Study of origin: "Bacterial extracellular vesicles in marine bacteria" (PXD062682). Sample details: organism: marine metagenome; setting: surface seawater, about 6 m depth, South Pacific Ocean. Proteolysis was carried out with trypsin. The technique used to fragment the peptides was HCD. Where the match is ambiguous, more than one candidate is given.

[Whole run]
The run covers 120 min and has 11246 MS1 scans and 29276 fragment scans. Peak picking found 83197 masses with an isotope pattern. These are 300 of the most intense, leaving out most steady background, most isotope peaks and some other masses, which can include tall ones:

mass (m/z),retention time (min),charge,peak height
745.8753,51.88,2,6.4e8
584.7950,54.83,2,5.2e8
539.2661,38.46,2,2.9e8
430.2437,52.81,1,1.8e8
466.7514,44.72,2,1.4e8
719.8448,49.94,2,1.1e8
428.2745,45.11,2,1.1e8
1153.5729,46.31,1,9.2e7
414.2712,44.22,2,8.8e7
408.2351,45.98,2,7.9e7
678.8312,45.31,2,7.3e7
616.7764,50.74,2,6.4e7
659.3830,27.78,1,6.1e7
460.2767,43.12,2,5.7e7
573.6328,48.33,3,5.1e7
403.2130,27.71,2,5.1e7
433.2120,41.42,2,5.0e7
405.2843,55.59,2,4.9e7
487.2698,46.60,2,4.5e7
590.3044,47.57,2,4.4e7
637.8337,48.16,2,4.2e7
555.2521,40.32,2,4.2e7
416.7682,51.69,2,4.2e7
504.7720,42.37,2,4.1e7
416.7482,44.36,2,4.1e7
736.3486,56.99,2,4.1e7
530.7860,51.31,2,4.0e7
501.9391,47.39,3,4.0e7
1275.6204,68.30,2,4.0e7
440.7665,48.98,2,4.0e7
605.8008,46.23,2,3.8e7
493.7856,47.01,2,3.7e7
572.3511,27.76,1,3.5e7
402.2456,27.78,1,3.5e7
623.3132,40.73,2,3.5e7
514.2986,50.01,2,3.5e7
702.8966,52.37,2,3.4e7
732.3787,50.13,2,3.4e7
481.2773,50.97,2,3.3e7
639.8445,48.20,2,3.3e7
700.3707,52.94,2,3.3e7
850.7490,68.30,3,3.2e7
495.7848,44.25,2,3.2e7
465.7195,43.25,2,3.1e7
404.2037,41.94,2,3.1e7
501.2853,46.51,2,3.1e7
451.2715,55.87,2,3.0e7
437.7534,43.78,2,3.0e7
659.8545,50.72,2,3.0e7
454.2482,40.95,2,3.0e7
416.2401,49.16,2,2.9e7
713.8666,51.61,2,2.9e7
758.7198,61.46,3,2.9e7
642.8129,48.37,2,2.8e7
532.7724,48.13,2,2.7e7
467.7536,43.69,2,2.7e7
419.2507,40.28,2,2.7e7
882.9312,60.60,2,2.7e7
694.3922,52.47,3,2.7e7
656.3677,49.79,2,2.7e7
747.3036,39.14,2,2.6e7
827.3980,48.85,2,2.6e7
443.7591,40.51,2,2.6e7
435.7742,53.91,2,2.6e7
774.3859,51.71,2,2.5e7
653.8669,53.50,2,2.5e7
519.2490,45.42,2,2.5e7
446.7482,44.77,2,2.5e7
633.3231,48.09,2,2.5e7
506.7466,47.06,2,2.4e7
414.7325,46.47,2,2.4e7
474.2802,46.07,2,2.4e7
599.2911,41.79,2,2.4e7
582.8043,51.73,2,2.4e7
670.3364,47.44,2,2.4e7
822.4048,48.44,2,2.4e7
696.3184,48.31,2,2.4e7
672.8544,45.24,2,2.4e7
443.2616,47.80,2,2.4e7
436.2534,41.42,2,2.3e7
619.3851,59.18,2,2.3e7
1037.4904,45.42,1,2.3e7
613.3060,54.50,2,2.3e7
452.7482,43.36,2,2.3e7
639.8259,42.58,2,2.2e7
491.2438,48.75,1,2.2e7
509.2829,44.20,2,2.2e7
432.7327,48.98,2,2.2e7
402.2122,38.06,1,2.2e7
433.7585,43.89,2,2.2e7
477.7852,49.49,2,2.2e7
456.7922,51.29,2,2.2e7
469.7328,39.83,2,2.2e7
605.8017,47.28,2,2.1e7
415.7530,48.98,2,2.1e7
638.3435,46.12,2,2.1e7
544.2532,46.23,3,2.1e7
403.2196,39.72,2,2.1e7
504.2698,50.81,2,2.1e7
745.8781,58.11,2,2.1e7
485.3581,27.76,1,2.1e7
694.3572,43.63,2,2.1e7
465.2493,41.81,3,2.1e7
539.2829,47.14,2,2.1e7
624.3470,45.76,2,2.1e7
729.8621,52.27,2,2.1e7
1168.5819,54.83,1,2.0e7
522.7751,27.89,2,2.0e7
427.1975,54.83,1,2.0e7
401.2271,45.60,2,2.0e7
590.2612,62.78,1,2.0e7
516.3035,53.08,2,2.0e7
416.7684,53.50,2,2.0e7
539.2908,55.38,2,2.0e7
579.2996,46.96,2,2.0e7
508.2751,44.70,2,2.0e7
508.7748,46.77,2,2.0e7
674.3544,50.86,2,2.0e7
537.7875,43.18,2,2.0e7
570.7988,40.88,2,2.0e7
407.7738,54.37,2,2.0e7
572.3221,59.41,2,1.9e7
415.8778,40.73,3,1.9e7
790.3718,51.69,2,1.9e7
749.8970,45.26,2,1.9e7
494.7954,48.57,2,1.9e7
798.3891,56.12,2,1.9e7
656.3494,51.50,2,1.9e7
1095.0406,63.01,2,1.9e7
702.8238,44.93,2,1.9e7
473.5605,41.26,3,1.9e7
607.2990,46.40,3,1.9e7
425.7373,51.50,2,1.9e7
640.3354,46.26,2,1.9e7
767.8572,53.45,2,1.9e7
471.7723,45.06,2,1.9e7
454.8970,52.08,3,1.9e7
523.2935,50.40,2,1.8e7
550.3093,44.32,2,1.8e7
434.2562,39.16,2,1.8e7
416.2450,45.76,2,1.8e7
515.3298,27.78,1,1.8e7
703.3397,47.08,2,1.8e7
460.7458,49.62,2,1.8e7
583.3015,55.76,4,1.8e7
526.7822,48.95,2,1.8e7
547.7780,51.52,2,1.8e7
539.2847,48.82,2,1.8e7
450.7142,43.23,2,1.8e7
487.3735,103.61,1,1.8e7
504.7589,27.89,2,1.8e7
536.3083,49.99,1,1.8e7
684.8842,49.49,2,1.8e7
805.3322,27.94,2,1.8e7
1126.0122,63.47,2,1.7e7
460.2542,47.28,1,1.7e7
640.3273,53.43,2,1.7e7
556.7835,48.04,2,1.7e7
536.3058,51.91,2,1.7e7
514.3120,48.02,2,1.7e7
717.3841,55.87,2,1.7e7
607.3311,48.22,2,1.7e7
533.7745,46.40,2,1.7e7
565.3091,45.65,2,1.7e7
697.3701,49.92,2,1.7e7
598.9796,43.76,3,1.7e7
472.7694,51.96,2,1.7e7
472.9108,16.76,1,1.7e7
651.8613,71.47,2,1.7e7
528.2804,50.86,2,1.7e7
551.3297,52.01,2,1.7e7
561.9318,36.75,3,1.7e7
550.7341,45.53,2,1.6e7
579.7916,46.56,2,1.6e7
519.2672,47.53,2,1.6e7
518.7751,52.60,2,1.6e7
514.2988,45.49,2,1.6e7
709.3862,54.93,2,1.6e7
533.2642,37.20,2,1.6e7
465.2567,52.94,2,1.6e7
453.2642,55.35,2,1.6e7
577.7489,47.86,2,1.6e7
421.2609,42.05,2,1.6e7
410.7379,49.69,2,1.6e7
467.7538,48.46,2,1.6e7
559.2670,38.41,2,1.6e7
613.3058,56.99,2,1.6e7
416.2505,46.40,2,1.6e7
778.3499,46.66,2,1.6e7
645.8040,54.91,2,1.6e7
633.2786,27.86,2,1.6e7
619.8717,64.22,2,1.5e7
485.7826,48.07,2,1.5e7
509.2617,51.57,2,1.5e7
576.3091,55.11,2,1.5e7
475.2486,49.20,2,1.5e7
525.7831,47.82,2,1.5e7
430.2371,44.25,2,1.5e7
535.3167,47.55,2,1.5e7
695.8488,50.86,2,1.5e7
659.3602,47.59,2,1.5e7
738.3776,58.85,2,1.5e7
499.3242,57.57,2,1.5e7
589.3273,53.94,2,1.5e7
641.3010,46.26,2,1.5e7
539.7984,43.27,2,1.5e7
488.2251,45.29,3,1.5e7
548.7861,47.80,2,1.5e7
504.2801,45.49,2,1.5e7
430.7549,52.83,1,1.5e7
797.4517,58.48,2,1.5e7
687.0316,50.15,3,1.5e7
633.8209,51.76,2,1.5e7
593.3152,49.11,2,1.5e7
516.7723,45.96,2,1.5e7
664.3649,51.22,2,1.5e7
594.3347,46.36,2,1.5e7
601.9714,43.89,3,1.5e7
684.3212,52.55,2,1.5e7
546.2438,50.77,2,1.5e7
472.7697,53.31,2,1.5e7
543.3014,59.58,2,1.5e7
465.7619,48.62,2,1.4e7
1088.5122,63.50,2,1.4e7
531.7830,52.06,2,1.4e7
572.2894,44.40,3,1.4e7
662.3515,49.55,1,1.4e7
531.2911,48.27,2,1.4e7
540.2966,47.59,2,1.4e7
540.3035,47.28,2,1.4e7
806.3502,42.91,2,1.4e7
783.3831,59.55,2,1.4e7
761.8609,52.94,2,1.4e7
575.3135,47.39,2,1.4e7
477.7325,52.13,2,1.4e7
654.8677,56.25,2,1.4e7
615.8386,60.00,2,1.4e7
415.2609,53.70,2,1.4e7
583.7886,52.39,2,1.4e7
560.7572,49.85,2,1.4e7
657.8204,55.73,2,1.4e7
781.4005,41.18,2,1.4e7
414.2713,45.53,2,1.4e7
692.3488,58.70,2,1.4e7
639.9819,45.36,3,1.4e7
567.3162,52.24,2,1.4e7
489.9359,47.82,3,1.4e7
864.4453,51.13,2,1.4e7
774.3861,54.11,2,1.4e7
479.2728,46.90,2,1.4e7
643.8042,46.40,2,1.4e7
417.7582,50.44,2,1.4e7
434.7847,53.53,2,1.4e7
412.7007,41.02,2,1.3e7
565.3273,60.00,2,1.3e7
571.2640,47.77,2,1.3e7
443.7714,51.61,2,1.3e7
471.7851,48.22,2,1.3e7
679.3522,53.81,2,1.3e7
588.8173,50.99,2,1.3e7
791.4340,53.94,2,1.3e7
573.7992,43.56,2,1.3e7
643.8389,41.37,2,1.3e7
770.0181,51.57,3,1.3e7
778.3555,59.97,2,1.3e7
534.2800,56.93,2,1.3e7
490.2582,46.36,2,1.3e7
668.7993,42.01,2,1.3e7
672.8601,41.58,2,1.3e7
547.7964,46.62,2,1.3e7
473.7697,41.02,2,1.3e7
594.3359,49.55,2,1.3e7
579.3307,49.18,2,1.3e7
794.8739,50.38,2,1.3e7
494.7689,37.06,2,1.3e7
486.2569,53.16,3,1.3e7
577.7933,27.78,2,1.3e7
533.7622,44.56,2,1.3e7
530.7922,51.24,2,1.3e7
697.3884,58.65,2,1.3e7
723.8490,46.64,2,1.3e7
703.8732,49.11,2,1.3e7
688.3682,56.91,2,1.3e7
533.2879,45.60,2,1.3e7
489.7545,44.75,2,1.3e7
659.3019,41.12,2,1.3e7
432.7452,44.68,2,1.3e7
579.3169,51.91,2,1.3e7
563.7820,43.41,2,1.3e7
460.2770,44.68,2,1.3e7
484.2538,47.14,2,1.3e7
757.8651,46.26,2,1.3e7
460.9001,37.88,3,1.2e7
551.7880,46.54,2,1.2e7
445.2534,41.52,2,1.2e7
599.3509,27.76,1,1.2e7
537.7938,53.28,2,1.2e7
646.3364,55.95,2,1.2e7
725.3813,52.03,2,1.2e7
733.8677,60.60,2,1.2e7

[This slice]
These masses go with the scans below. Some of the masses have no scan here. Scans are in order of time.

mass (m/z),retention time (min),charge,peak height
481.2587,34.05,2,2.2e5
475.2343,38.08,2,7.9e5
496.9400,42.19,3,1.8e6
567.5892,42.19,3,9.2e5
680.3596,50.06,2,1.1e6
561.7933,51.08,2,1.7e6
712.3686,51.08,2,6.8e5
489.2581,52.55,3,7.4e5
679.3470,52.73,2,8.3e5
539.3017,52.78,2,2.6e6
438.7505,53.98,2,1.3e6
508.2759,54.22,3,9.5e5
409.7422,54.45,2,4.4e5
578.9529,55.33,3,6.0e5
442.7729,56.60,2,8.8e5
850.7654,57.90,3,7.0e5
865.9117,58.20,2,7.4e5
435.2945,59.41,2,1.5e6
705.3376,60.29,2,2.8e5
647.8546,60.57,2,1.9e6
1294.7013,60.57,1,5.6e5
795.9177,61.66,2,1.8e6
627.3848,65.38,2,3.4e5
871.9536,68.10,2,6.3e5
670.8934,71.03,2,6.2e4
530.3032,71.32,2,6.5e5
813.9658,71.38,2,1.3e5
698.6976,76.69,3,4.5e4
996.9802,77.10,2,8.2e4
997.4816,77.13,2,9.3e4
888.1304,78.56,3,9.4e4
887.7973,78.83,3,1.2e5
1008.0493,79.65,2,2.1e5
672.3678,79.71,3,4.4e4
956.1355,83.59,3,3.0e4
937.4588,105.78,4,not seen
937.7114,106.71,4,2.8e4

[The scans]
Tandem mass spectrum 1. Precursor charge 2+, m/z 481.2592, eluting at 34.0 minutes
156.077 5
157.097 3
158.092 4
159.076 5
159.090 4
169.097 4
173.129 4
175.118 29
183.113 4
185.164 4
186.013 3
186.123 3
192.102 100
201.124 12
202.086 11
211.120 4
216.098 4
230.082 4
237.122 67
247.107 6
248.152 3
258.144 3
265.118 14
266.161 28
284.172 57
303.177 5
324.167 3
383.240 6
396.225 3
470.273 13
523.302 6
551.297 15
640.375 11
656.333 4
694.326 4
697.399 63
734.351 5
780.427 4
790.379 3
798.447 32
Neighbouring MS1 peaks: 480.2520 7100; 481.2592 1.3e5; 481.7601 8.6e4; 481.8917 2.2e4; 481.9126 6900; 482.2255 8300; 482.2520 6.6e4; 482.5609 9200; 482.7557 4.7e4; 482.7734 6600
Proposed peptides:
  YTGGLSVHK 99%
Marked peaks:
159.076: internal TG
173.129: internal LS-CO
183.113: internal LS-H2O
201.124: internal LS
216.098: internal TGG
237.122: a2
247.107: b2-H2O
258.144: internal GLS
265.118: b2
266.161: y2-H2O
284.172: y2
324.167: internal SVH
383.240: y3
470.273: y4
640.375: y6
697.399: y7
798.447: y8

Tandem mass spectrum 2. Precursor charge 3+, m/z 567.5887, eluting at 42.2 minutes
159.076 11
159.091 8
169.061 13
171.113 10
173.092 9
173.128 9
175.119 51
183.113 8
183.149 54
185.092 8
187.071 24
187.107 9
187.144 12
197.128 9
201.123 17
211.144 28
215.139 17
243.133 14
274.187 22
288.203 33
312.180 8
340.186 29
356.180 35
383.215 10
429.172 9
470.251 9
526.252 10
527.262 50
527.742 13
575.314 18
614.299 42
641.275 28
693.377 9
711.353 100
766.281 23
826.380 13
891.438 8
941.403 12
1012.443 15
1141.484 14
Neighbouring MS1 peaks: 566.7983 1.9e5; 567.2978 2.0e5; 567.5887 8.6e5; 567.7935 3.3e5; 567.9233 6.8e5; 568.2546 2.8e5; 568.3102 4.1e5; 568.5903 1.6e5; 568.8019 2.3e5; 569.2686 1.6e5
Proposed peptides:
  EGYPLEADDPSGSAHR 99%
Marked peaks:
159.076: a2
169.061: b2-H2O
175.119: y1
183.149: internal PL-CO
185.092: internal PS
187.071: b2
211.144: internal PL
215.139: internal LE-CO
243.133: internal LE
312.180: y2
340.186: internal PLE
356.180: y7 2+
383.215: y3
429.172: b4-H2O
470.251: y4
526.252: internal PLEAD
614.299: y6
641.275: internal PLEADD
711.353: y7
826.380: y8
941.403: y9
1012.443: y10
1141.484: y11

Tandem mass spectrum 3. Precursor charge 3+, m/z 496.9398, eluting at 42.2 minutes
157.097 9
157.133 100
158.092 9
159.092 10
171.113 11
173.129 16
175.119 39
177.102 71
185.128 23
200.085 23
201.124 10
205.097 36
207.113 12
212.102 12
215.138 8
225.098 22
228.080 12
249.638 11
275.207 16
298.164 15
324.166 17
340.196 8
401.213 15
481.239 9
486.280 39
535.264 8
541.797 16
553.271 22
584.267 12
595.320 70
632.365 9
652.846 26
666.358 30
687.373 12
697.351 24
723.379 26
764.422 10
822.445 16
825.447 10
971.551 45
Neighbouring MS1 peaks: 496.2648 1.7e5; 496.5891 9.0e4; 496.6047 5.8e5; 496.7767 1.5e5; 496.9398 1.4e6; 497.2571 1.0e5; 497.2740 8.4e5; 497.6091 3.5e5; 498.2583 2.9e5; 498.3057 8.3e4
Proposed peptides:
  ALGFEPNKDEIKK 90%
Marked peaks:
157.133: a2
185.128: b2
275.207: y2
340.196: internal PNK
486.280: y8 2+
541.797: y9-H2O 2+
584.267: internal PNKDE
632.365: y5
652.846: y11 2+
697.351: internal PNKDEI
971.551: y8

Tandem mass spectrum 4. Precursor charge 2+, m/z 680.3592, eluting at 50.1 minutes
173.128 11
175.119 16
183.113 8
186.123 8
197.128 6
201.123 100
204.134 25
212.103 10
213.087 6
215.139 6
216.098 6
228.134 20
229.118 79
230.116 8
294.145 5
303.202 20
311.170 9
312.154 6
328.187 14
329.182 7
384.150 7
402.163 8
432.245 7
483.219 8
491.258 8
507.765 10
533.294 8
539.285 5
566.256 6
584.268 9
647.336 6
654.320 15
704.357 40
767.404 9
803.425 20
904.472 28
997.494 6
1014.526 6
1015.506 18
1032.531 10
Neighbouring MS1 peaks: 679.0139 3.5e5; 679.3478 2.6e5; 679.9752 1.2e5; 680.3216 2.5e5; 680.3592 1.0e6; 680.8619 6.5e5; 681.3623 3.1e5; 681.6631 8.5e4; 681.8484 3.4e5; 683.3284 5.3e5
Proposed peptides:
  DLVQTVGNTEVGK 99%
Marked peaks:
186.123: y2-H2O
201.123: a2
204.134: y2
216.098: internal NT
228.134: internal VQ
229.118: b2
303.202: y3
311.170: internal VQT-H2O
328.187: b3
329.182: internal VQT
402.163: internal GNTE
432.245: y4
507.765: y10-H2O 2+
533.294: y5
539.285: b5-H2O
647.336: y6
704.357: y7
803.425: y8
904.472: y9
1014.526: y10-H2O
1015.506: y10-NH3
1032.531: y10

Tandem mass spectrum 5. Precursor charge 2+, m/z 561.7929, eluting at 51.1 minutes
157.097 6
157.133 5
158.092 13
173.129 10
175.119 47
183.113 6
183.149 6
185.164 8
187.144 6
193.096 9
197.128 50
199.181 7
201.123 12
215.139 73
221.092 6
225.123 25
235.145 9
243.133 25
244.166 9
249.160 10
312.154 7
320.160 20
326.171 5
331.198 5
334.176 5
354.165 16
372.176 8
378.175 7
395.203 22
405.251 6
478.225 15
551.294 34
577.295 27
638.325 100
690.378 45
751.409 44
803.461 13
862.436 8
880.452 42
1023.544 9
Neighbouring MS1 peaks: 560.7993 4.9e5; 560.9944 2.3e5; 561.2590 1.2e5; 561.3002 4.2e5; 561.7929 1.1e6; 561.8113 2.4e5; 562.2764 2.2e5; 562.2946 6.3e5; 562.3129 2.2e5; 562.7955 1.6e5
Proposed peptides:
  ELEISGVGYR 95%
Marked peaks:
157.097: internal GV
158.092: y1-NH3
173.129: internal IS-CO
175.119: y1
183.113: internal IS-H2O
193.096: internal GY-CO
201.123: internal IS
215.139: a2
221.092: internal GY
225.123: b2-H2O
243.133: b2
320.160: internal VGY
354.165: b3-H2O
372.176: b3
378.175: y3-NH3
395.203: y3
551.294: y5
638.325: y6
751.409: y7
862.436: y8-H2O
880.452: y8

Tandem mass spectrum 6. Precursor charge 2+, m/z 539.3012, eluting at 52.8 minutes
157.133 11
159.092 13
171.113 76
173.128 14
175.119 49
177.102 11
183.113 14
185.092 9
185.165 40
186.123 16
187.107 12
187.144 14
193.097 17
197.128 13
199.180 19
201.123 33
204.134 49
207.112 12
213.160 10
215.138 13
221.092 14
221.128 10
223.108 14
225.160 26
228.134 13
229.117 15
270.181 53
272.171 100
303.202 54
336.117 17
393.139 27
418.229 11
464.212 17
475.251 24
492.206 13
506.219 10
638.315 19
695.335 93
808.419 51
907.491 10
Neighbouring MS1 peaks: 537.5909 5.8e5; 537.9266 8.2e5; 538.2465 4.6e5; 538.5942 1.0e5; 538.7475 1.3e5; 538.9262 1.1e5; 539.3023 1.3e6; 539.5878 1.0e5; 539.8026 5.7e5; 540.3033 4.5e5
Proposed peptides:
  AVVLGYGDVGK 99%
Marked peaks:
171.113: b2
185.165: internal VL-CO
186.123: y2-H2O
187.107: y2-NH3
193.097: internal GY-CO
204.134: y2
213.160: internal VL
221.092: internal GY
270.181: b3
303.202: y3
336.117: internal YGD
393.139: internal GYGD
418.229: y4
475.251: y5
638.315: y6
695.335: y7
808.419: y8
907.491: y9

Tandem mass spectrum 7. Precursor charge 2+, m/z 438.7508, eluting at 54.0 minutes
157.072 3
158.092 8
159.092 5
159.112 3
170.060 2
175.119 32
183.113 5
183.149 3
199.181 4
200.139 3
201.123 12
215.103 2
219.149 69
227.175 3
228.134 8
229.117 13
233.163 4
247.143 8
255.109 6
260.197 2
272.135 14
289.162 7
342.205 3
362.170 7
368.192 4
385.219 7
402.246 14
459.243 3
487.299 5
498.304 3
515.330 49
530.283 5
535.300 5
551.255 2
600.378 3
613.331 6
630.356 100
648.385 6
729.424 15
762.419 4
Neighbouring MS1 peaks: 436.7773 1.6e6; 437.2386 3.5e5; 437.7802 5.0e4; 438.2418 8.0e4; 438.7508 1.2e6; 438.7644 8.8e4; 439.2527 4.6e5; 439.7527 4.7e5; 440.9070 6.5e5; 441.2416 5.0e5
Proposed peptides:
  FVDLLNR 99%
Marked peaks:
158.092: y1-NH3
175.119: y1
199.181: internal LL-CO
200.139: internal LN-CO
201.123: internal DL-CO
215.103: internal VD
219.149: a2
227.175: internal LL
228.134: internal LN
229.117: internal DL
247.143: b2
272.135: y2-NH3
289.162: y2
362.170: b3
385.219: y3-NH3
402.246: y3
498.304: y4-NH3
515.330: y4
613.331: y5-NH3
630.356: y5
729.424: y6

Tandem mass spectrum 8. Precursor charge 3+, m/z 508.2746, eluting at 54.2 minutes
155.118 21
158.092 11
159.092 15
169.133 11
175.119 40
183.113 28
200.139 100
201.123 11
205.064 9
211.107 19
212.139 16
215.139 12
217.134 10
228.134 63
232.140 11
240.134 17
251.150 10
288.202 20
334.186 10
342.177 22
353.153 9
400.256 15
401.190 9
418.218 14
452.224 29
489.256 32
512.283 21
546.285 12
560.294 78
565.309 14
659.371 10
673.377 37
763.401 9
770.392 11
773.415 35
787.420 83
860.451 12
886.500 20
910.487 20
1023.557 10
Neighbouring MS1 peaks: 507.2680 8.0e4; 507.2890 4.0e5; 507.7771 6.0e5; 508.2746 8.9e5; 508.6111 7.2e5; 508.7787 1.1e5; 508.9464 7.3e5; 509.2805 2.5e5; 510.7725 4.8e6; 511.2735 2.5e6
Proposed peptides:
  M[Oxidation]GVPVHINIEEIR 99%
Marked peaks:
158.092: y1-NH3
175.119: y1
205.064: b2
240.134: b3-CH4SO
288.202: y2
334.186: internal PVH
401.190: b4
512.283: y8 2+
546.285: y4
659.371: y5
773.415: y6
886.500: y7
1023.557: y8

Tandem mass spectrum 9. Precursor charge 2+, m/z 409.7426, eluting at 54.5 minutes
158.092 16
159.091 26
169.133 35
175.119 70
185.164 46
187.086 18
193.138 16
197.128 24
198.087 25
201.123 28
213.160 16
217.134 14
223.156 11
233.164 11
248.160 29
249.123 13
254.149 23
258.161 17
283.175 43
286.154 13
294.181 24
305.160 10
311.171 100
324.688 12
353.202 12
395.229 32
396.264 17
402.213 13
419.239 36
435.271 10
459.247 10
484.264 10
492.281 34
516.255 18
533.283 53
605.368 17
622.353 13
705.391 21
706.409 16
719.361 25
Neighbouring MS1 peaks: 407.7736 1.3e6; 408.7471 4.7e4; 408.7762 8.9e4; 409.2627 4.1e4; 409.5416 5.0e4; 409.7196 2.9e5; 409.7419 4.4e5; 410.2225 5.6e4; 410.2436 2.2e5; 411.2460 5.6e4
Proposed peptides: no confident match

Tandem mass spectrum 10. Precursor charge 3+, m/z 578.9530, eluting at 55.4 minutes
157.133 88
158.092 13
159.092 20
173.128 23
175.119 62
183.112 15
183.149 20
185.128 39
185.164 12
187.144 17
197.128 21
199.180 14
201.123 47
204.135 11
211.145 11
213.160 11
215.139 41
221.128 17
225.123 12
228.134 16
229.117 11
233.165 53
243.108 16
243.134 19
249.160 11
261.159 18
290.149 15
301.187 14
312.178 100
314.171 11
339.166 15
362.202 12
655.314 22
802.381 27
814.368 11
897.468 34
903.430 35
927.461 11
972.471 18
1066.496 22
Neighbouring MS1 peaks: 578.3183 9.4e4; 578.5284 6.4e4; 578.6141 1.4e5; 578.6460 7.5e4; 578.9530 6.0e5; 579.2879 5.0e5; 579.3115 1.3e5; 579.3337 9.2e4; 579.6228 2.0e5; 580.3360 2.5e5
Proposed peptides:
  ALELNQYTFEVDHR 99%
Marked peaks:
157.133: a2
158.092: y1-NH3
175.119: y1
185.128: b2
201.123: internal EV-CO
215.139: internal LE-CO
225.123: internal LE-H2O
228.134: internal LN
229.117: internal EV
243.108: internal NQ
243.134: internal LE
312.178: y2
314.171: b3
655.314: y5
802.381: y6
903.430: y7
1066.496: y8

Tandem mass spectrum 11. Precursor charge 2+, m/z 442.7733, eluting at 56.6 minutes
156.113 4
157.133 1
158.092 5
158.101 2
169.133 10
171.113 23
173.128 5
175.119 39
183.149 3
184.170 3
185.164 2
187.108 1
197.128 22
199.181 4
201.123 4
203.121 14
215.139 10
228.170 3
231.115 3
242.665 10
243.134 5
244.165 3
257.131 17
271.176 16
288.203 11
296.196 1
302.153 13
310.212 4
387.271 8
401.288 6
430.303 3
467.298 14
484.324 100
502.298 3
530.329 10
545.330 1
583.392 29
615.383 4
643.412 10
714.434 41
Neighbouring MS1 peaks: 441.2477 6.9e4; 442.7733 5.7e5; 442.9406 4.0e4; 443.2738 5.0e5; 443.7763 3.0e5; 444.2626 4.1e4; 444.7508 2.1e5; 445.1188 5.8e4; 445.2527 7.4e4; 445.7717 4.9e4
Proposed peptides:
  GLMVPVIR 65%
  GLMVPIVR 35%
Another sequence also explains some of the peaks.
Marked peaks for the first candidate:
158.092: y1-NH3
169.133: internal VP-CO
171.113: b2
175.119: y1
197.128: internal VP
203.121: internal MV-CO
231.115: internal MV
242.665: y4 2+
271.176: y2-NH3
288.203: y2
296.196: internal VPV
302.153: b3
310.212: internal PVI
387.271: y3
467.298: y4-NH3
484.324: y4
583.392: y5
714.434: y6

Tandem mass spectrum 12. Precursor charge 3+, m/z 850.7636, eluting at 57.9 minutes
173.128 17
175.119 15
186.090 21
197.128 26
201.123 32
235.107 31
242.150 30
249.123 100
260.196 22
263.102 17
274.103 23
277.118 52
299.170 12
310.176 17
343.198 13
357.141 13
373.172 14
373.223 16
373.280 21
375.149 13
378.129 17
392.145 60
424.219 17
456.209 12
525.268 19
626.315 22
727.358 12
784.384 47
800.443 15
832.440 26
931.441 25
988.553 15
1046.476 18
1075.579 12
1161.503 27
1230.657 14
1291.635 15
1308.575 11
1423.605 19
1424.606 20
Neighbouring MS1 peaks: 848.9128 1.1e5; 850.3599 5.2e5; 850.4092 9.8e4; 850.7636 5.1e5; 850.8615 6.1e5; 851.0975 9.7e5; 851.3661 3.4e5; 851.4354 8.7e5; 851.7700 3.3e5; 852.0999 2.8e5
Proposed peptides:
  AAVTGDTVGDPFKDTSGPSM[Oxidation]NILIK 90%
Marked peaks:
242.150: b3
260.196: y2
343.198: b4
373.280: y3
800.443: y15-CH4SO 2+
832.440: y15 2+
988.553: y9
1075.579: y10

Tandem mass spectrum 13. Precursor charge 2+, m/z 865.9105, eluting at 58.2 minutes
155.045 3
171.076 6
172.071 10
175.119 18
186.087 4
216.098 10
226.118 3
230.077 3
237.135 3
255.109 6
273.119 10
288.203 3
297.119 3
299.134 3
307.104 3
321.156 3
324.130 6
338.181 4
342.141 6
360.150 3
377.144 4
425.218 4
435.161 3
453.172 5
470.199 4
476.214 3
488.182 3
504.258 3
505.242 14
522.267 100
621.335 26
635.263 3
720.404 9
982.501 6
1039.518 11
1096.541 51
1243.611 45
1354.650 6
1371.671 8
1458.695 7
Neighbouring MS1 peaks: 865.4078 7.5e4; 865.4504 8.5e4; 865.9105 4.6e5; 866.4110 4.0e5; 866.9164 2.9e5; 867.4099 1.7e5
Proposed peptides:
  GNTSQFGGDFVVPSYR 99%
Marked peaks:
155.045: b2-NH3
172.071: b2
175.119: y1
216.098: internal NT
230.077: internal GGD
255.109: b3-H2O
273.119: b3
321.156: y2-NH3
338.181: y2
342.141: b4-H2O
360.150: b4
377.144: internal FGGD
425.218: y3
470.199: b5-H2O
504.258: y4-H2O
505.242: y4-NH3
522.267: y4
621.335: y5
720.404: y6
982.501: y8
1039.518: y9
1096.541: y10
1243.611: y11
1354.650: y12-NH3
1371.671: y12
1458.695: y13

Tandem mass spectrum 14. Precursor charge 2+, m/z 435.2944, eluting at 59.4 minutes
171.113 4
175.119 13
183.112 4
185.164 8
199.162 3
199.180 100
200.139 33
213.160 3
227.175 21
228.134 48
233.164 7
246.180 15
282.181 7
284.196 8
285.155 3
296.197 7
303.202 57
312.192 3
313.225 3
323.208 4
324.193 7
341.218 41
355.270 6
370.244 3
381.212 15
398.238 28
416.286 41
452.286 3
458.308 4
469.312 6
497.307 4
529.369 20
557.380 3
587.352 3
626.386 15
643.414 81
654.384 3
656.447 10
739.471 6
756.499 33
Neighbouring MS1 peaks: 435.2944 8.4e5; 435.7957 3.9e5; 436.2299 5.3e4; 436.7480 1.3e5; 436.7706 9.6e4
Proposed peptides:
  LLNLLGVK 99%
Marked peaks:
171.113: internal LG
199.180: a2
200.139: internal LN-CO
227.175: b2
228.134: internal LN
246.180: y2
284.196: internal LLG
303.202: y3
313.225: a3
323.208: b3-H2O
324.193: b3-NH3
341.218: b3
398.238: internal NLLG
416.286: y4
529.369: y5
626.386: y6-NH3
643.414: y6
739.471: y7-NH3
756.499: y7

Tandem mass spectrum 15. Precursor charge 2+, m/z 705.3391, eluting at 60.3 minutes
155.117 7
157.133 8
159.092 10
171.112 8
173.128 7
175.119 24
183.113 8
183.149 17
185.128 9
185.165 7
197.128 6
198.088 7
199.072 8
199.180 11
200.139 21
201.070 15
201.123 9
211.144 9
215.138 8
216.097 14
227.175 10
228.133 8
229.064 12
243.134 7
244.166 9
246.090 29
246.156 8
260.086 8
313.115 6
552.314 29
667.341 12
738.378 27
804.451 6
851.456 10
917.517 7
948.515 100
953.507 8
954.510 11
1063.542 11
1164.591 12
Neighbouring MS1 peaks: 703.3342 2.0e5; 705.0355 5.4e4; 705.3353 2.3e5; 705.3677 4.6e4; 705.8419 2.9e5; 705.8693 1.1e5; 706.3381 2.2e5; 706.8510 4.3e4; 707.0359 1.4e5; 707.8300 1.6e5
Proposed peptides:
  MNTDPIADYLTR 99%
Marked peaks:
157.133: internal IA-CO
175.119: y1
183.149: internal PI-CO
185.128: internal IA
197.128: internal LT-H2O
198.088: internal NT-H2O
211.144: internal PI
215.138: internal LT
216.097: internal NT
229.064: b2-NH3
246.090: b2
552.314: y4
667.341: y5
738.378: y6
851.456: y7
948.515: y8
1063.542: y9
1164.591: y10

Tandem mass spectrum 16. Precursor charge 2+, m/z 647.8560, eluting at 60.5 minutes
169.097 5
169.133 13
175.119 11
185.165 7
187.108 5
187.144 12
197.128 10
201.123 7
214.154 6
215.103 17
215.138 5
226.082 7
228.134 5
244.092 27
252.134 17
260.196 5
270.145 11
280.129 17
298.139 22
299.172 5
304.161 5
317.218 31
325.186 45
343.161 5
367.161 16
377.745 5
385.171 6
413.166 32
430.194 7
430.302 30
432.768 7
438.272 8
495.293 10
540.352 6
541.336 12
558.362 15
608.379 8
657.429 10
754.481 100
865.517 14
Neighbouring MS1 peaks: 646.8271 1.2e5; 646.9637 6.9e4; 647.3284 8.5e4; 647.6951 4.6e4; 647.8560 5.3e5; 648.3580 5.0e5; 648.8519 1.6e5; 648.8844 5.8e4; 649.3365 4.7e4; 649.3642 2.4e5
Proposed peptides:
  [Gln->pyro-Glu]-QSVDQPVQIGLK 99%
Marked peaks:
169.097: internal SV-H2O
169.133: internal PV-CO
187.108: internal SV
197.128: internal PV
215.103: internal VD
228.134: internal VQ
244.092: internal DQ
260.196: y2
270.145: a3
280.129: b3-H2O
298.139: b3
299.172: internal QIG
317.218: y3
325.186: internal QPV
343.161: internal VDQ
377.745: y7 2+
385.171: a4
413.166: b4
430.194: internal SVDQ
430.302: y4
438.272: internal PVQI
495.293: internal PVQIG
541.336: y5-NH3
558.362: y5
608.379: internal PVQIGL
657.429: y6
754.481: y7
865.517: y8-NH3

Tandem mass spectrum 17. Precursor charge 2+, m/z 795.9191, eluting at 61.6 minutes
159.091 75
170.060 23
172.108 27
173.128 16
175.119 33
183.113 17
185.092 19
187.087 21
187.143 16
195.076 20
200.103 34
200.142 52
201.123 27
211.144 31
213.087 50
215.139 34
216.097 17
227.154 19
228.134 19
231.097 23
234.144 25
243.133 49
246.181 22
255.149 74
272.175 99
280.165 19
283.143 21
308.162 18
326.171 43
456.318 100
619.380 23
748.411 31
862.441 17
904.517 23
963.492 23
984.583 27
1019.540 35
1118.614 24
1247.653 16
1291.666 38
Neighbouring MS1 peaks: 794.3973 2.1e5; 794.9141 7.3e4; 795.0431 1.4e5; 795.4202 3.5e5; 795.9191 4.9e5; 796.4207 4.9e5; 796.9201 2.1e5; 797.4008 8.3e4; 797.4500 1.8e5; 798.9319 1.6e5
Proposed peptides:
  WLGGTLTNWQTVSK 90%
Marked peaks:
159.091: imm W
216.097: internal GGT
228.134: internal LGG
234.144: y2
272.175: a2
748.411: y6
862.441: y7
963.492: y8
1291.666: y12

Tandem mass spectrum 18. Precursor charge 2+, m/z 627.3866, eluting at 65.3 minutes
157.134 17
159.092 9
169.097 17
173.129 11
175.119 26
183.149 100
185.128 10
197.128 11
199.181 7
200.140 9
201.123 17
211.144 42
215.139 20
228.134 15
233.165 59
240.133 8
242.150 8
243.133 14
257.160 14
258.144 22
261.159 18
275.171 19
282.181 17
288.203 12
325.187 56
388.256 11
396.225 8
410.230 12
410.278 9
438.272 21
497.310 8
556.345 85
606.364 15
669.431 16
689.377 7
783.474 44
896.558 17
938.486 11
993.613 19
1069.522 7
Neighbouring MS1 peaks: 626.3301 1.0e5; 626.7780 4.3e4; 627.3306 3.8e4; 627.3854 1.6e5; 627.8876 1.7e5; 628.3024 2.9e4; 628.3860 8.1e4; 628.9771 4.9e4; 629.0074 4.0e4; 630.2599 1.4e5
Proposed peptides:
  IFPINLPAIQK 50%
  IFPINLPALQK 50%
The I/L forms fit the peaks equally well.
Marked peaks for the first candidate:
233.165: a2
257.160: y2-H2O
258.144: y2-NH3
261.159: b2
275.171: y2
282.181: internal LPA
325.187: internal PIN
388.256: y3
396.225: internal NLPA
438.272: internal PINL
497.310: y9 2+
556.345: y5
606.364: internal PINLPA
669.431: y6
783.474: y7
896.558: y8
993.613: y9

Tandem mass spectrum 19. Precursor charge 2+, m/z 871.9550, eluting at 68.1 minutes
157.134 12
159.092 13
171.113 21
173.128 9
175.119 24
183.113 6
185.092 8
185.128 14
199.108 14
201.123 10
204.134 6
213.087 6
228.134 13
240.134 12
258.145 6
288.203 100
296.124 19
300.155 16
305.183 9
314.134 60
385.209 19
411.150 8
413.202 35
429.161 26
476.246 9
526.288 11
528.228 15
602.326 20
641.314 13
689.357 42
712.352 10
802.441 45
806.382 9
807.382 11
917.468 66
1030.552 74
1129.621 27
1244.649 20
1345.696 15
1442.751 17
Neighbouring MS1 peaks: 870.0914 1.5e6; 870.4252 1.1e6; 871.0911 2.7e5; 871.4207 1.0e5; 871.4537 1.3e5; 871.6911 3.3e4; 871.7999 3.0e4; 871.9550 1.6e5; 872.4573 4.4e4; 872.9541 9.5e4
Proposed peptides:
  LADPTDVIDLSGAADLR picked at isotope +1 99%
Marked peaks:
157.134: a2
171.113: internal PT-CO
173.128: internal LS-CO
175.119: y1
183.113: internal LS-H2O
185.092: internal DP-CO
185.128: b2
199.108: internal PT
201.123: internal LS
213.087: internal DP
240.134: internal LSG-H2O
258.145: internal LSG
288.203: y2
296.124: internal DPT-H2O
300.155: b3
314.134: internal DPT
413.202: internal PTDV
429.161: internal DPTD
526.288: internal PTDVI
602.326: y6
641.314: internal PTDVID
689.357: y7
712.352: b7
802.441: y8
917.468: y9
1030.552: y10
1129.621: y11
1244.649: y12
1345.696: y13
1442.751: y14

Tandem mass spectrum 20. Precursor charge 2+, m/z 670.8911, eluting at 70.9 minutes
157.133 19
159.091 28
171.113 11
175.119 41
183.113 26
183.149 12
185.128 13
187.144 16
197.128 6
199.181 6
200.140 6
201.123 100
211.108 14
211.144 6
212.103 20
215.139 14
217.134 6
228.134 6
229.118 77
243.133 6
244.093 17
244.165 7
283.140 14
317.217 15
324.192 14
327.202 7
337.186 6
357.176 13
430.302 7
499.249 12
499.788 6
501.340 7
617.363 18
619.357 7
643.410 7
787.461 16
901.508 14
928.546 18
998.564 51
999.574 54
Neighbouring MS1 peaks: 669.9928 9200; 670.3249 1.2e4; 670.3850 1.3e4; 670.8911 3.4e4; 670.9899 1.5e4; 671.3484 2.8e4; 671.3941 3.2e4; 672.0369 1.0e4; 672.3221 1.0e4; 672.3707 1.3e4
Proposed peptides:
  EVLAGDIAAAIGLK 99%
Marked peaks:
157.133: internal LA-CO
171.113: internal IG
185.128: internal LA
201.123: a2
211.108: b2-H2O
229.118: b2
244.093: internal AGD
317.217: y3
324.192: b3-H2O
327.202: internal IAAA
357.176: internal LAGD
430.302: y4
501.340: y5
643.410: y7
928.546: y10
999.574: y11

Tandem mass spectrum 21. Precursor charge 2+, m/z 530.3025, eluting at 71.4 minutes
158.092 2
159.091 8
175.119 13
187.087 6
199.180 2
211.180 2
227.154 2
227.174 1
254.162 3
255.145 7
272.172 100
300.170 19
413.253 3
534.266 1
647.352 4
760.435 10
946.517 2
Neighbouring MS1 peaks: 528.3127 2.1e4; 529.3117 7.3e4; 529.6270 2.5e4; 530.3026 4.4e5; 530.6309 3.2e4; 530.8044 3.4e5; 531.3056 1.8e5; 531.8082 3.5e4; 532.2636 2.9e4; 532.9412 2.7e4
Proposed peptides:
  IWLIFDPR 99%
Marked peaks:
158.092: y1-NH3
159.091: imm W
175.119: y1
199.180: internal LI-CO
227.174: internal LI
254.162: y2-H2O
255.145: y2-NH3
272.172: y2
300.170: b2
413.253: b3
534.266: y4
647.352: y5
760.435: y6
946.517: y7

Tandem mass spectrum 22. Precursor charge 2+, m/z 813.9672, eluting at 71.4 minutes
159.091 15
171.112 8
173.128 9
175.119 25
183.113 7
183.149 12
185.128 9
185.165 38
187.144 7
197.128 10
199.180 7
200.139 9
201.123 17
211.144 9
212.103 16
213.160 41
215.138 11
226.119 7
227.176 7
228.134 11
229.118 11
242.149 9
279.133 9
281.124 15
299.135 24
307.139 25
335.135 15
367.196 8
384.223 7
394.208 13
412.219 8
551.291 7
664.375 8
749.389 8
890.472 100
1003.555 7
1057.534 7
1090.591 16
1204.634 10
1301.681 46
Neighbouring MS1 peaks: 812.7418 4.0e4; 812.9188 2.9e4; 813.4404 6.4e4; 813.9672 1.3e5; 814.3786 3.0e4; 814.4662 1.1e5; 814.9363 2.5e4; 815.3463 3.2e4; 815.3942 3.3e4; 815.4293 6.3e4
Proposed peptides:
  VIIPNSLPEIFTGAR 99%
Marked peaks:
173.128: internal SL-CO
175.119: y1
183.113: internal SL-H2O
183.149: internal IP-CO
185.165: a2
199.180: internal II-CO
201.123: internal SL
211.144: internal IP
212.103: internal PN
213.160: b2
227.176: internal II
281.124: internal PNS-H2O
299.135: internal PNS
412.219: internal IPNS
551.291: y5
664.375: y6
890.472: y8
1003.555: y9
1090.591: y10
1204.634: y11
1301.681: y12

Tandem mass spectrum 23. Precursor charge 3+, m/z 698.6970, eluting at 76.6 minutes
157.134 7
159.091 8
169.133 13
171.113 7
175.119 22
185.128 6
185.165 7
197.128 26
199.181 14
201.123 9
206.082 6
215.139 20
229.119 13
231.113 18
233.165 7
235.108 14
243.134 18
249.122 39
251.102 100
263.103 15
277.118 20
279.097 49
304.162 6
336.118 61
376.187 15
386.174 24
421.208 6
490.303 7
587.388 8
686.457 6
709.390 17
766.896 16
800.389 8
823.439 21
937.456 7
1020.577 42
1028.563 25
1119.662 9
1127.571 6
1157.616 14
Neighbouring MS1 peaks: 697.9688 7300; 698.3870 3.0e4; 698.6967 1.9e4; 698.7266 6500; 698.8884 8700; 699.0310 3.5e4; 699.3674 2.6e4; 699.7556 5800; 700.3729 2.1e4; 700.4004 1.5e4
Proposed peptides:
  DYGLLDFIEPIRAEESVK 90%
Marked peaks:
171.113: internal GL
201.123: internal LD-CO
215.139: internal IE-CO
229.119: internal LD
235.108: internal DF-CO
243.134: internal IE
251.102: a2
263.103: internal DF
279.097: b2
336.118: b3
376.187: internal LDF
709.390: y12 2+
766.896: y13 2+
823.439: y14 2+
937.456: b8
1028.563: y9
1157.616: y10

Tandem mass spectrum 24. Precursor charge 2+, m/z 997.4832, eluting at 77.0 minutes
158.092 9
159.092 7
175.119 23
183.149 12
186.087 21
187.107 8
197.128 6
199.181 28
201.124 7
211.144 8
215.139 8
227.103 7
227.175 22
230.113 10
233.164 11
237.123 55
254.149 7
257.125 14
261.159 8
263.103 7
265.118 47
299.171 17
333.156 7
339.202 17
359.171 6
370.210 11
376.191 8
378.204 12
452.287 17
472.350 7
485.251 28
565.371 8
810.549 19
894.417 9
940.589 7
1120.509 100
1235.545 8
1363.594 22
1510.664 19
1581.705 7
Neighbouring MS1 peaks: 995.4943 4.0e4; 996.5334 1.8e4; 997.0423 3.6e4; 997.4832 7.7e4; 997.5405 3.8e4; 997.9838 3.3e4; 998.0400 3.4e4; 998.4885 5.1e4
Proposed peptides:
  ILANAFGADPEFFDFYR picked at isotope +1 98%
Marked peaks:
158.092: y1-NH3
175.119: y1
186.087: internal AN
199.181: a2
227.103: internal PE
227.175: b2
257.125: internal ANA
263.103: internal FD
299.171: internal LAN
333.156: internal NAF
370.210: internal LANA
485.251: y3
894.417: y6
1120.509: y8
1235.545: y9
1363.594: y11
1510.664: y12
1581.705: y13

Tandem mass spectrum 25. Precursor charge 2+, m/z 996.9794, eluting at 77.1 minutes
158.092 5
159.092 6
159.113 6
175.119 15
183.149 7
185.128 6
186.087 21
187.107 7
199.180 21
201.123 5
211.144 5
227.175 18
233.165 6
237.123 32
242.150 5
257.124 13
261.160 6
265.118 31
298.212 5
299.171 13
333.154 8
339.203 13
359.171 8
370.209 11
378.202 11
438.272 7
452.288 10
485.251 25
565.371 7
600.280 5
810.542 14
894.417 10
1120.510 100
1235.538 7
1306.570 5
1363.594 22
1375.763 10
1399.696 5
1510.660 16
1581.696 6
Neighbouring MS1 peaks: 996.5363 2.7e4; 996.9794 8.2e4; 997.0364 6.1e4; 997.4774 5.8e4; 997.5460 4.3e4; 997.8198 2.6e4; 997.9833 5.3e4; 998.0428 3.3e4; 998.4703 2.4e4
Proposed peptides:
  ILANAFGADPEFFDFYR 99%
Marked peaks:
158.092: y1-NH3
175.119: y1
185.128: internal LA
186.087: internal AN
199.180: a2
227.175: b2
257.124: internal ANA
298.212: b3
299.171: internal LAN
333.154: internal NAF
370.209: internal LANA
485.251: y3
600.280: y4
894.417: y6
1120.510: y8
1235.538: y9
1306.570: y10
1363.594: y11
1510.660: y12
1581.696: y13

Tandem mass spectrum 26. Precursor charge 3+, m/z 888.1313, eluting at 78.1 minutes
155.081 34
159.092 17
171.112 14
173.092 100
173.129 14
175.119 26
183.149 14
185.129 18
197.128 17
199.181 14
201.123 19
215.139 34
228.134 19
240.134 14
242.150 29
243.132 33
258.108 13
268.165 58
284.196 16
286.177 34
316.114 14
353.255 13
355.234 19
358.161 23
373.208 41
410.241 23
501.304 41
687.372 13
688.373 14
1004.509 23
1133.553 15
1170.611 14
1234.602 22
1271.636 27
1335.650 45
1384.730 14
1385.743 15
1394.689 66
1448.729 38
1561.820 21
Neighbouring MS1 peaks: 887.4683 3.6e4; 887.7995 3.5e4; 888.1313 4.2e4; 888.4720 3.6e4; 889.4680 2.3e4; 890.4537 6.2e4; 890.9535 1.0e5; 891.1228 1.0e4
Proposed peptides:
  TALEDAASVAGLLITTEAM[Oxidation]VADKPEK picked at isotope +2 90%
Marked peaks:
155.081: b2-H2O
171.112: internal VA
173.092: b2
185.129: internal AL
197.128: internal IT-H2O
215.139: internal IT
228.134: internal VAG
242.150: y4-H2O 2+
243.132: internal LE
258.108: internal DAA
268.165: b3-H2O
284.196: internal GLL
286.177: b3
316.114: internal EDA
355.234: internal AGLL
358.161: internal LED
373.208: y3
501.304: y4
687.372: y6
688.373: y6 isotope
1004.509: y9
1133.553: y10
1234.602: y11
1335.650: y12
1384.730: y13-CH4SO
1385.743: y13-CH4SO isotope
1448.729: y13
1561.820: y14

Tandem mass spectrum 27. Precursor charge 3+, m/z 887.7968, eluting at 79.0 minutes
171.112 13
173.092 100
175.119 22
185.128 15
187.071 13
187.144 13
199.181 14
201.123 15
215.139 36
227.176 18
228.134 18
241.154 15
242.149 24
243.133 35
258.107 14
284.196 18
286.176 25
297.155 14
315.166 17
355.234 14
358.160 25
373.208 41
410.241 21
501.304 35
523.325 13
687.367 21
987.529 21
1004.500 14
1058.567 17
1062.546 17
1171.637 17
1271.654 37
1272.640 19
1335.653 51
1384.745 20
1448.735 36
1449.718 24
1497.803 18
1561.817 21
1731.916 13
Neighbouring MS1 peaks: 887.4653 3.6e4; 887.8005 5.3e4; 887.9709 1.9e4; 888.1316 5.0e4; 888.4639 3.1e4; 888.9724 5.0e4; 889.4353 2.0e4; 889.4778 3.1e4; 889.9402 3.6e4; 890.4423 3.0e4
Proposed peptides:
  TALEDAASVAGLLITTEAM[Oxidation]VADKPEK picked at isotope +1 90%
Marked peaks:
171.112: internal VA
173.092: b2
185.128: internal AL
187.071: internal DA
187.144: internal IT-CO
199.181: internal LL-CO
215.139: internal IT
227.176: internal LL
228.134: internal VAG
242.149: y4-H2O 2+
243.133: internal LE
258.107: internal DAA
284.196: internal GLL
286.176: b3
315.166: internal ADK
355.234: internal AGLL
358.160: internal LED
373.208: y3
501.304: y4
687.367: y6
1004.500: y9
1271.654: y25-NH3 2+
1335.653: y12
1448.735: y13
1561.817: y14
1731.916: y16

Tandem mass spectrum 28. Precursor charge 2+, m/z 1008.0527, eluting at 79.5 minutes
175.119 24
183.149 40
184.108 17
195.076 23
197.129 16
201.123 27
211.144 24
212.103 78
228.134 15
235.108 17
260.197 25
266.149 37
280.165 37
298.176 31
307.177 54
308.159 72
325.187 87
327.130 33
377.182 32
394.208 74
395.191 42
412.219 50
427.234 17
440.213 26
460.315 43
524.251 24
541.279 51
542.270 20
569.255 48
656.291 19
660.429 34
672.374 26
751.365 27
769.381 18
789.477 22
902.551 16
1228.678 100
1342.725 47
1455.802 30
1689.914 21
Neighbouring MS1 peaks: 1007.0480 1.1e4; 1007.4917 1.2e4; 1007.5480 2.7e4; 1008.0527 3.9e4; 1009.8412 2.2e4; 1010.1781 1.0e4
Proposed peptides:
  NPLSFLNPNDIESISILK picked at isotope +1 99%
Marked peaks:
183.149: internal PL-CO
184.108: a2
195.076: b2-NH3
201.123: internal LS
211.144: internal PL
212.103: b2
228.134: internal LN
235.108: internal SF
260.197: y2
280.165: internal PLS-H2O
298.176: internal PLS
307.177: b3-H2O
308.159: b3-NH3
325.187: b3
327.130: internal PND
394.208: b4-H2O
395.191: b4-NH3
412.219: b4
440.213: internal PNDI
460.315: y4
541.279: b5-H2O
542.270: b5-NH3
569.255: internal PNDIE
656.291: internal PNDIES
660.429: y6
672.374: b6
769.381: b7-NH3
789.477: y7
902.551: y8
1228.678: y11
1342.725: y12
1455.802: y13
1689.914: y15

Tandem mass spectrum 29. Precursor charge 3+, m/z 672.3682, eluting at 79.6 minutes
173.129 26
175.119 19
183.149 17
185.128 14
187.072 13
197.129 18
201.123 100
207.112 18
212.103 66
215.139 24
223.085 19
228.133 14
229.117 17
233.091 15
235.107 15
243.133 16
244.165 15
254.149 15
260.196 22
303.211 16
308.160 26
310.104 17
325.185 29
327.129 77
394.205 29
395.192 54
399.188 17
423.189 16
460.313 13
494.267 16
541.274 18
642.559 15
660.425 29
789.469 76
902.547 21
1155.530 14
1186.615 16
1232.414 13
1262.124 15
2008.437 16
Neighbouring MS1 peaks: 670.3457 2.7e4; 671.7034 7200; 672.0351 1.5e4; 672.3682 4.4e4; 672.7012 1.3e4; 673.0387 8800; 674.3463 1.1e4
Proposed peptides:
  NPLSFLNPNDIESISILK picked at isotope +1 90%
Marked peaks:
212.103: b2
260.196: y2
308.160: b3-NH3
325.185: b3
327.129: internal PND
394.205: b4-H2O
395.192: b4-NH3
460.313: y4
541.274: b5-H2O
660.425: y6
789.469: y7
902.547: y8

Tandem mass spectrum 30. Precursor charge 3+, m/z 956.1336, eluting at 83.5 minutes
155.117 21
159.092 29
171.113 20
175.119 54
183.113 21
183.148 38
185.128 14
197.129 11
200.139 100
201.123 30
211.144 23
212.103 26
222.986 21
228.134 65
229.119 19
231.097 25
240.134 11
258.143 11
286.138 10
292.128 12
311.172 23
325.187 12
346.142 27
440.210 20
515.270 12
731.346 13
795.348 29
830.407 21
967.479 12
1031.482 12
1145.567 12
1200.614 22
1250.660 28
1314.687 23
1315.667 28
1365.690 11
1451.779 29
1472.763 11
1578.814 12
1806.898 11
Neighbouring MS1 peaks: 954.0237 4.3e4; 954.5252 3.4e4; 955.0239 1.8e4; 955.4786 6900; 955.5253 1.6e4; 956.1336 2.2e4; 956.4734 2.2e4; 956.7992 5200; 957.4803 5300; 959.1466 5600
Proposed peptides:
  NITEYGAFVDLGGVDGLLHVTDM[Oxidation]AWR picked at isotope +1 60%
Marked peaks:
159.092: imm W
175.119: y1
200.139: a2
228.134: b2
292.128: internal YGA
311.172: b3-H2O
440.210: b4-H2O
515.270: y4-CH4SO
731.346: b7-H2O
795.348: y6
967.479: y8-CH4SO
1031.482: y8
1250.660: y11-CH4SO
1314.687: y11
1365.690: y12-CH4SO
1578.814: y15-CH4SO

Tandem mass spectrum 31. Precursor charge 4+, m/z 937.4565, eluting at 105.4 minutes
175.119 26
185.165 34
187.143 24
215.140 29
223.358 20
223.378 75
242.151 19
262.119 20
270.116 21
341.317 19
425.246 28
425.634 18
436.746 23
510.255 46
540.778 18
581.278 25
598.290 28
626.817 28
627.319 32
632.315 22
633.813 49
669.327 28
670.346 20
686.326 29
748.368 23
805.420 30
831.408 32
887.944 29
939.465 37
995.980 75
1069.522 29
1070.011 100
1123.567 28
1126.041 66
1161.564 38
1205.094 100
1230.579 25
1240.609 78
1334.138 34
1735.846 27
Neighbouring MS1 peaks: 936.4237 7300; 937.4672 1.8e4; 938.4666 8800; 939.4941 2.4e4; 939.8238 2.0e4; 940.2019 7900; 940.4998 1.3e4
Proposed peptides:
  VM[Oxidation]RPGEPPTVDAASALFDTLFFDSERYDLSAVGR picked at isotope +1 85%
  VMRP[Oxidation]GEPPTVDAASALFDTLFFDSERYDLSAVGR picked at isotope +1 5%
Too few site-determining ions to place the modification firmly.
Marked peaks for the first candidate:
175.119: y1
187.143: internal TL-CO
215.140: internal TL
510.255: internal PPTVD
540.778: b10 2+
598.290: b11 2+
626.817: y11 2+
627.319: y11 2+ isotope
633.813: b12 2+
669.327: b13 2+
686.326: b6
748.368: b15 2+
831.408: y14 2+
887.944: y15 2+
995.980: y17 2+
1069.522: y18 2+
1126.041: y19 2+
1161.564: y20 2+
1205.094: y21 2+
1240.609: y22 2+

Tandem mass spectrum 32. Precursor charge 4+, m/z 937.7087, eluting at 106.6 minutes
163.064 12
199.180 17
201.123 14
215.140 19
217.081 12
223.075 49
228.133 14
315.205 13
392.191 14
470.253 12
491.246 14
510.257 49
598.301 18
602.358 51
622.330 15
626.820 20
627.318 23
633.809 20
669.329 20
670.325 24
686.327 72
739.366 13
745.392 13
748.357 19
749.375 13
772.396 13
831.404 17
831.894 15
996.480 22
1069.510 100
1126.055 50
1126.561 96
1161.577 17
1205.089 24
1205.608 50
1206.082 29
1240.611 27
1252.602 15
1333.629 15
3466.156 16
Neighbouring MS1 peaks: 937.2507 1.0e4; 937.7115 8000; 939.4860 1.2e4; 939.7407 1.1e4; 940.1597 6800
Proposed peptides:
  VM[Oxidation]RPGEPPTVDAASALFDTLFFDSERYDLSAVGR picked at isotope +2 85%
  VMRP[Oxidation]GEPPTVDAASALFDTLFFDSERYDLSAVGR picked at isotope +2 5%
Too few site-determining ions to place the modification firmly.
Marked peaks for the first candidate:
201.123: internal TV
215.140: internal TL
217.081: internal DT
228.133: internal AVG
392.191: b7 2+
491.246: b9 2+
510.257: y9-NH3 2+
598.301: b11 2+
602.358: y6
622.330: b6-CH4SO
626.820: y11 2+
627.318: y11 2+ isotope
633.809: b12 2+
669.329: b13 2+
686.327: b6
739.366: b15-H2O 2+
748.357: b15 2+
831.404: y14 2+
1069.510: y18 2+
1126.055: y19 2+
1126.561: y19 2+ isotope
1161.577: y20 2+
1205.089: y21 2+
1240.611: y22 2+
1333.629: y24 2+

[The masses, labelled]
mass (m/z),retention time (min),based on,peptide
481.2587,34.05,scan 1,YTGGLSVHK
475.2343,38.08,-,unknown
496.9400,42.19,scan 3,ALGFEPNKDEIKK
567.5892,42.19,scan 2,EGYPLEADDPSGSAHR
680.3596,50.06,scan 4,DLVQTVGNTEVGK
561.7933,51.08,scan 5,ELEISGVGYR
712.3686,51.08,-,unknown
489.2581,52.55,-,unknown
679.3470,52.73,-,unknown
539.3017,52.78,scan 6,AVVLGYGDVGK
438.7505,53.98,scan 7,FVDLLNR
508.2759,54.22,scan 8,M[Oxidation]GVPVHINIEEIR
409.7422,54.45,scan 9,unknown
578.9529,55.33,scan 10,ALELNQYTFEVDHR
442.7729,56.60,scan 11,GLMVPVIR (uncertain)
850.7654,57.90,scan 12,AAVTGDTVGDPFKDTSGPSM[Oxidation]NILIK
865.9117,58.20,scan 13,GNTSQFGGDFVVPSYR
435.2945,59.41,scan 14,LLNLLGVK
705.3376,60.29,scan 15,MNTDPIADYLTR
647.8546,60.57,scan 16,[Gln->pyro-Glu]-QSVDQPVQIGLK
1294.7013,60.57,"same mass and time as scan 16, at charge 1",[Gln->pyro-Glu]-QSVDQPVQIGLK
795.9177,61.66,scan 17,WLGGTLTNWQTVSK
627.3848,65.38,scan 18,IFPINLPAIQK (I or L uncertain)
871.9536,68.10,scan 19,LADPTDVIDLSGAADLR picked at isotope +1
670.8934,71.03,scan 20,EVLAGDIAAAIGLK
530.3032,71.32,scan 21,IWLIFDPR
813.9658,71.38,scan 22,VIIPNSLPEIFTGAR
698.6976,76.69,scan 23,DYGLLDFIEPIRAEESVK
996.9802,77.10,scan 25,ILANAFGADPEFFDFYR
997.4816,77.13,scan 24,ILANAFGADPEFFDFYR picked at isotope +1
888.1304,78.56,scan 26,TALEDAASVAGLLITTEAM[Oxidation]VADKPEK picked at isotope +2
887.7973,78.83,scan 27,TALEDAASVAGLLITTEAM[Oxidation]VADKPEK picked at isotope +1
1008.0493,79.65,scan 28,NPLSFLNPNDIESISILK picked at isotope +1
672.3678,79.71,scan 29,NPLSFLNPNDIESISILK picked at isotope +1
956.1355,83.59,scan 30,NITEYGAFVDLGGVDGLLHVTDM[Oxidation]AWR picked at isotope +1 (uncertain)
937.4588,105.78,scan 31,VM[Oxidation]RPGEPPTVDAASALFDTLFFDSERYDLSAVGR picked at isotope +1 (site uncertain)
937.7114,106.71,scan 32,VM[Oxidation]RPGEPPTVDAASALFDTLFFDSERYDLSAVGR picked at isotope +2 (site uncertain)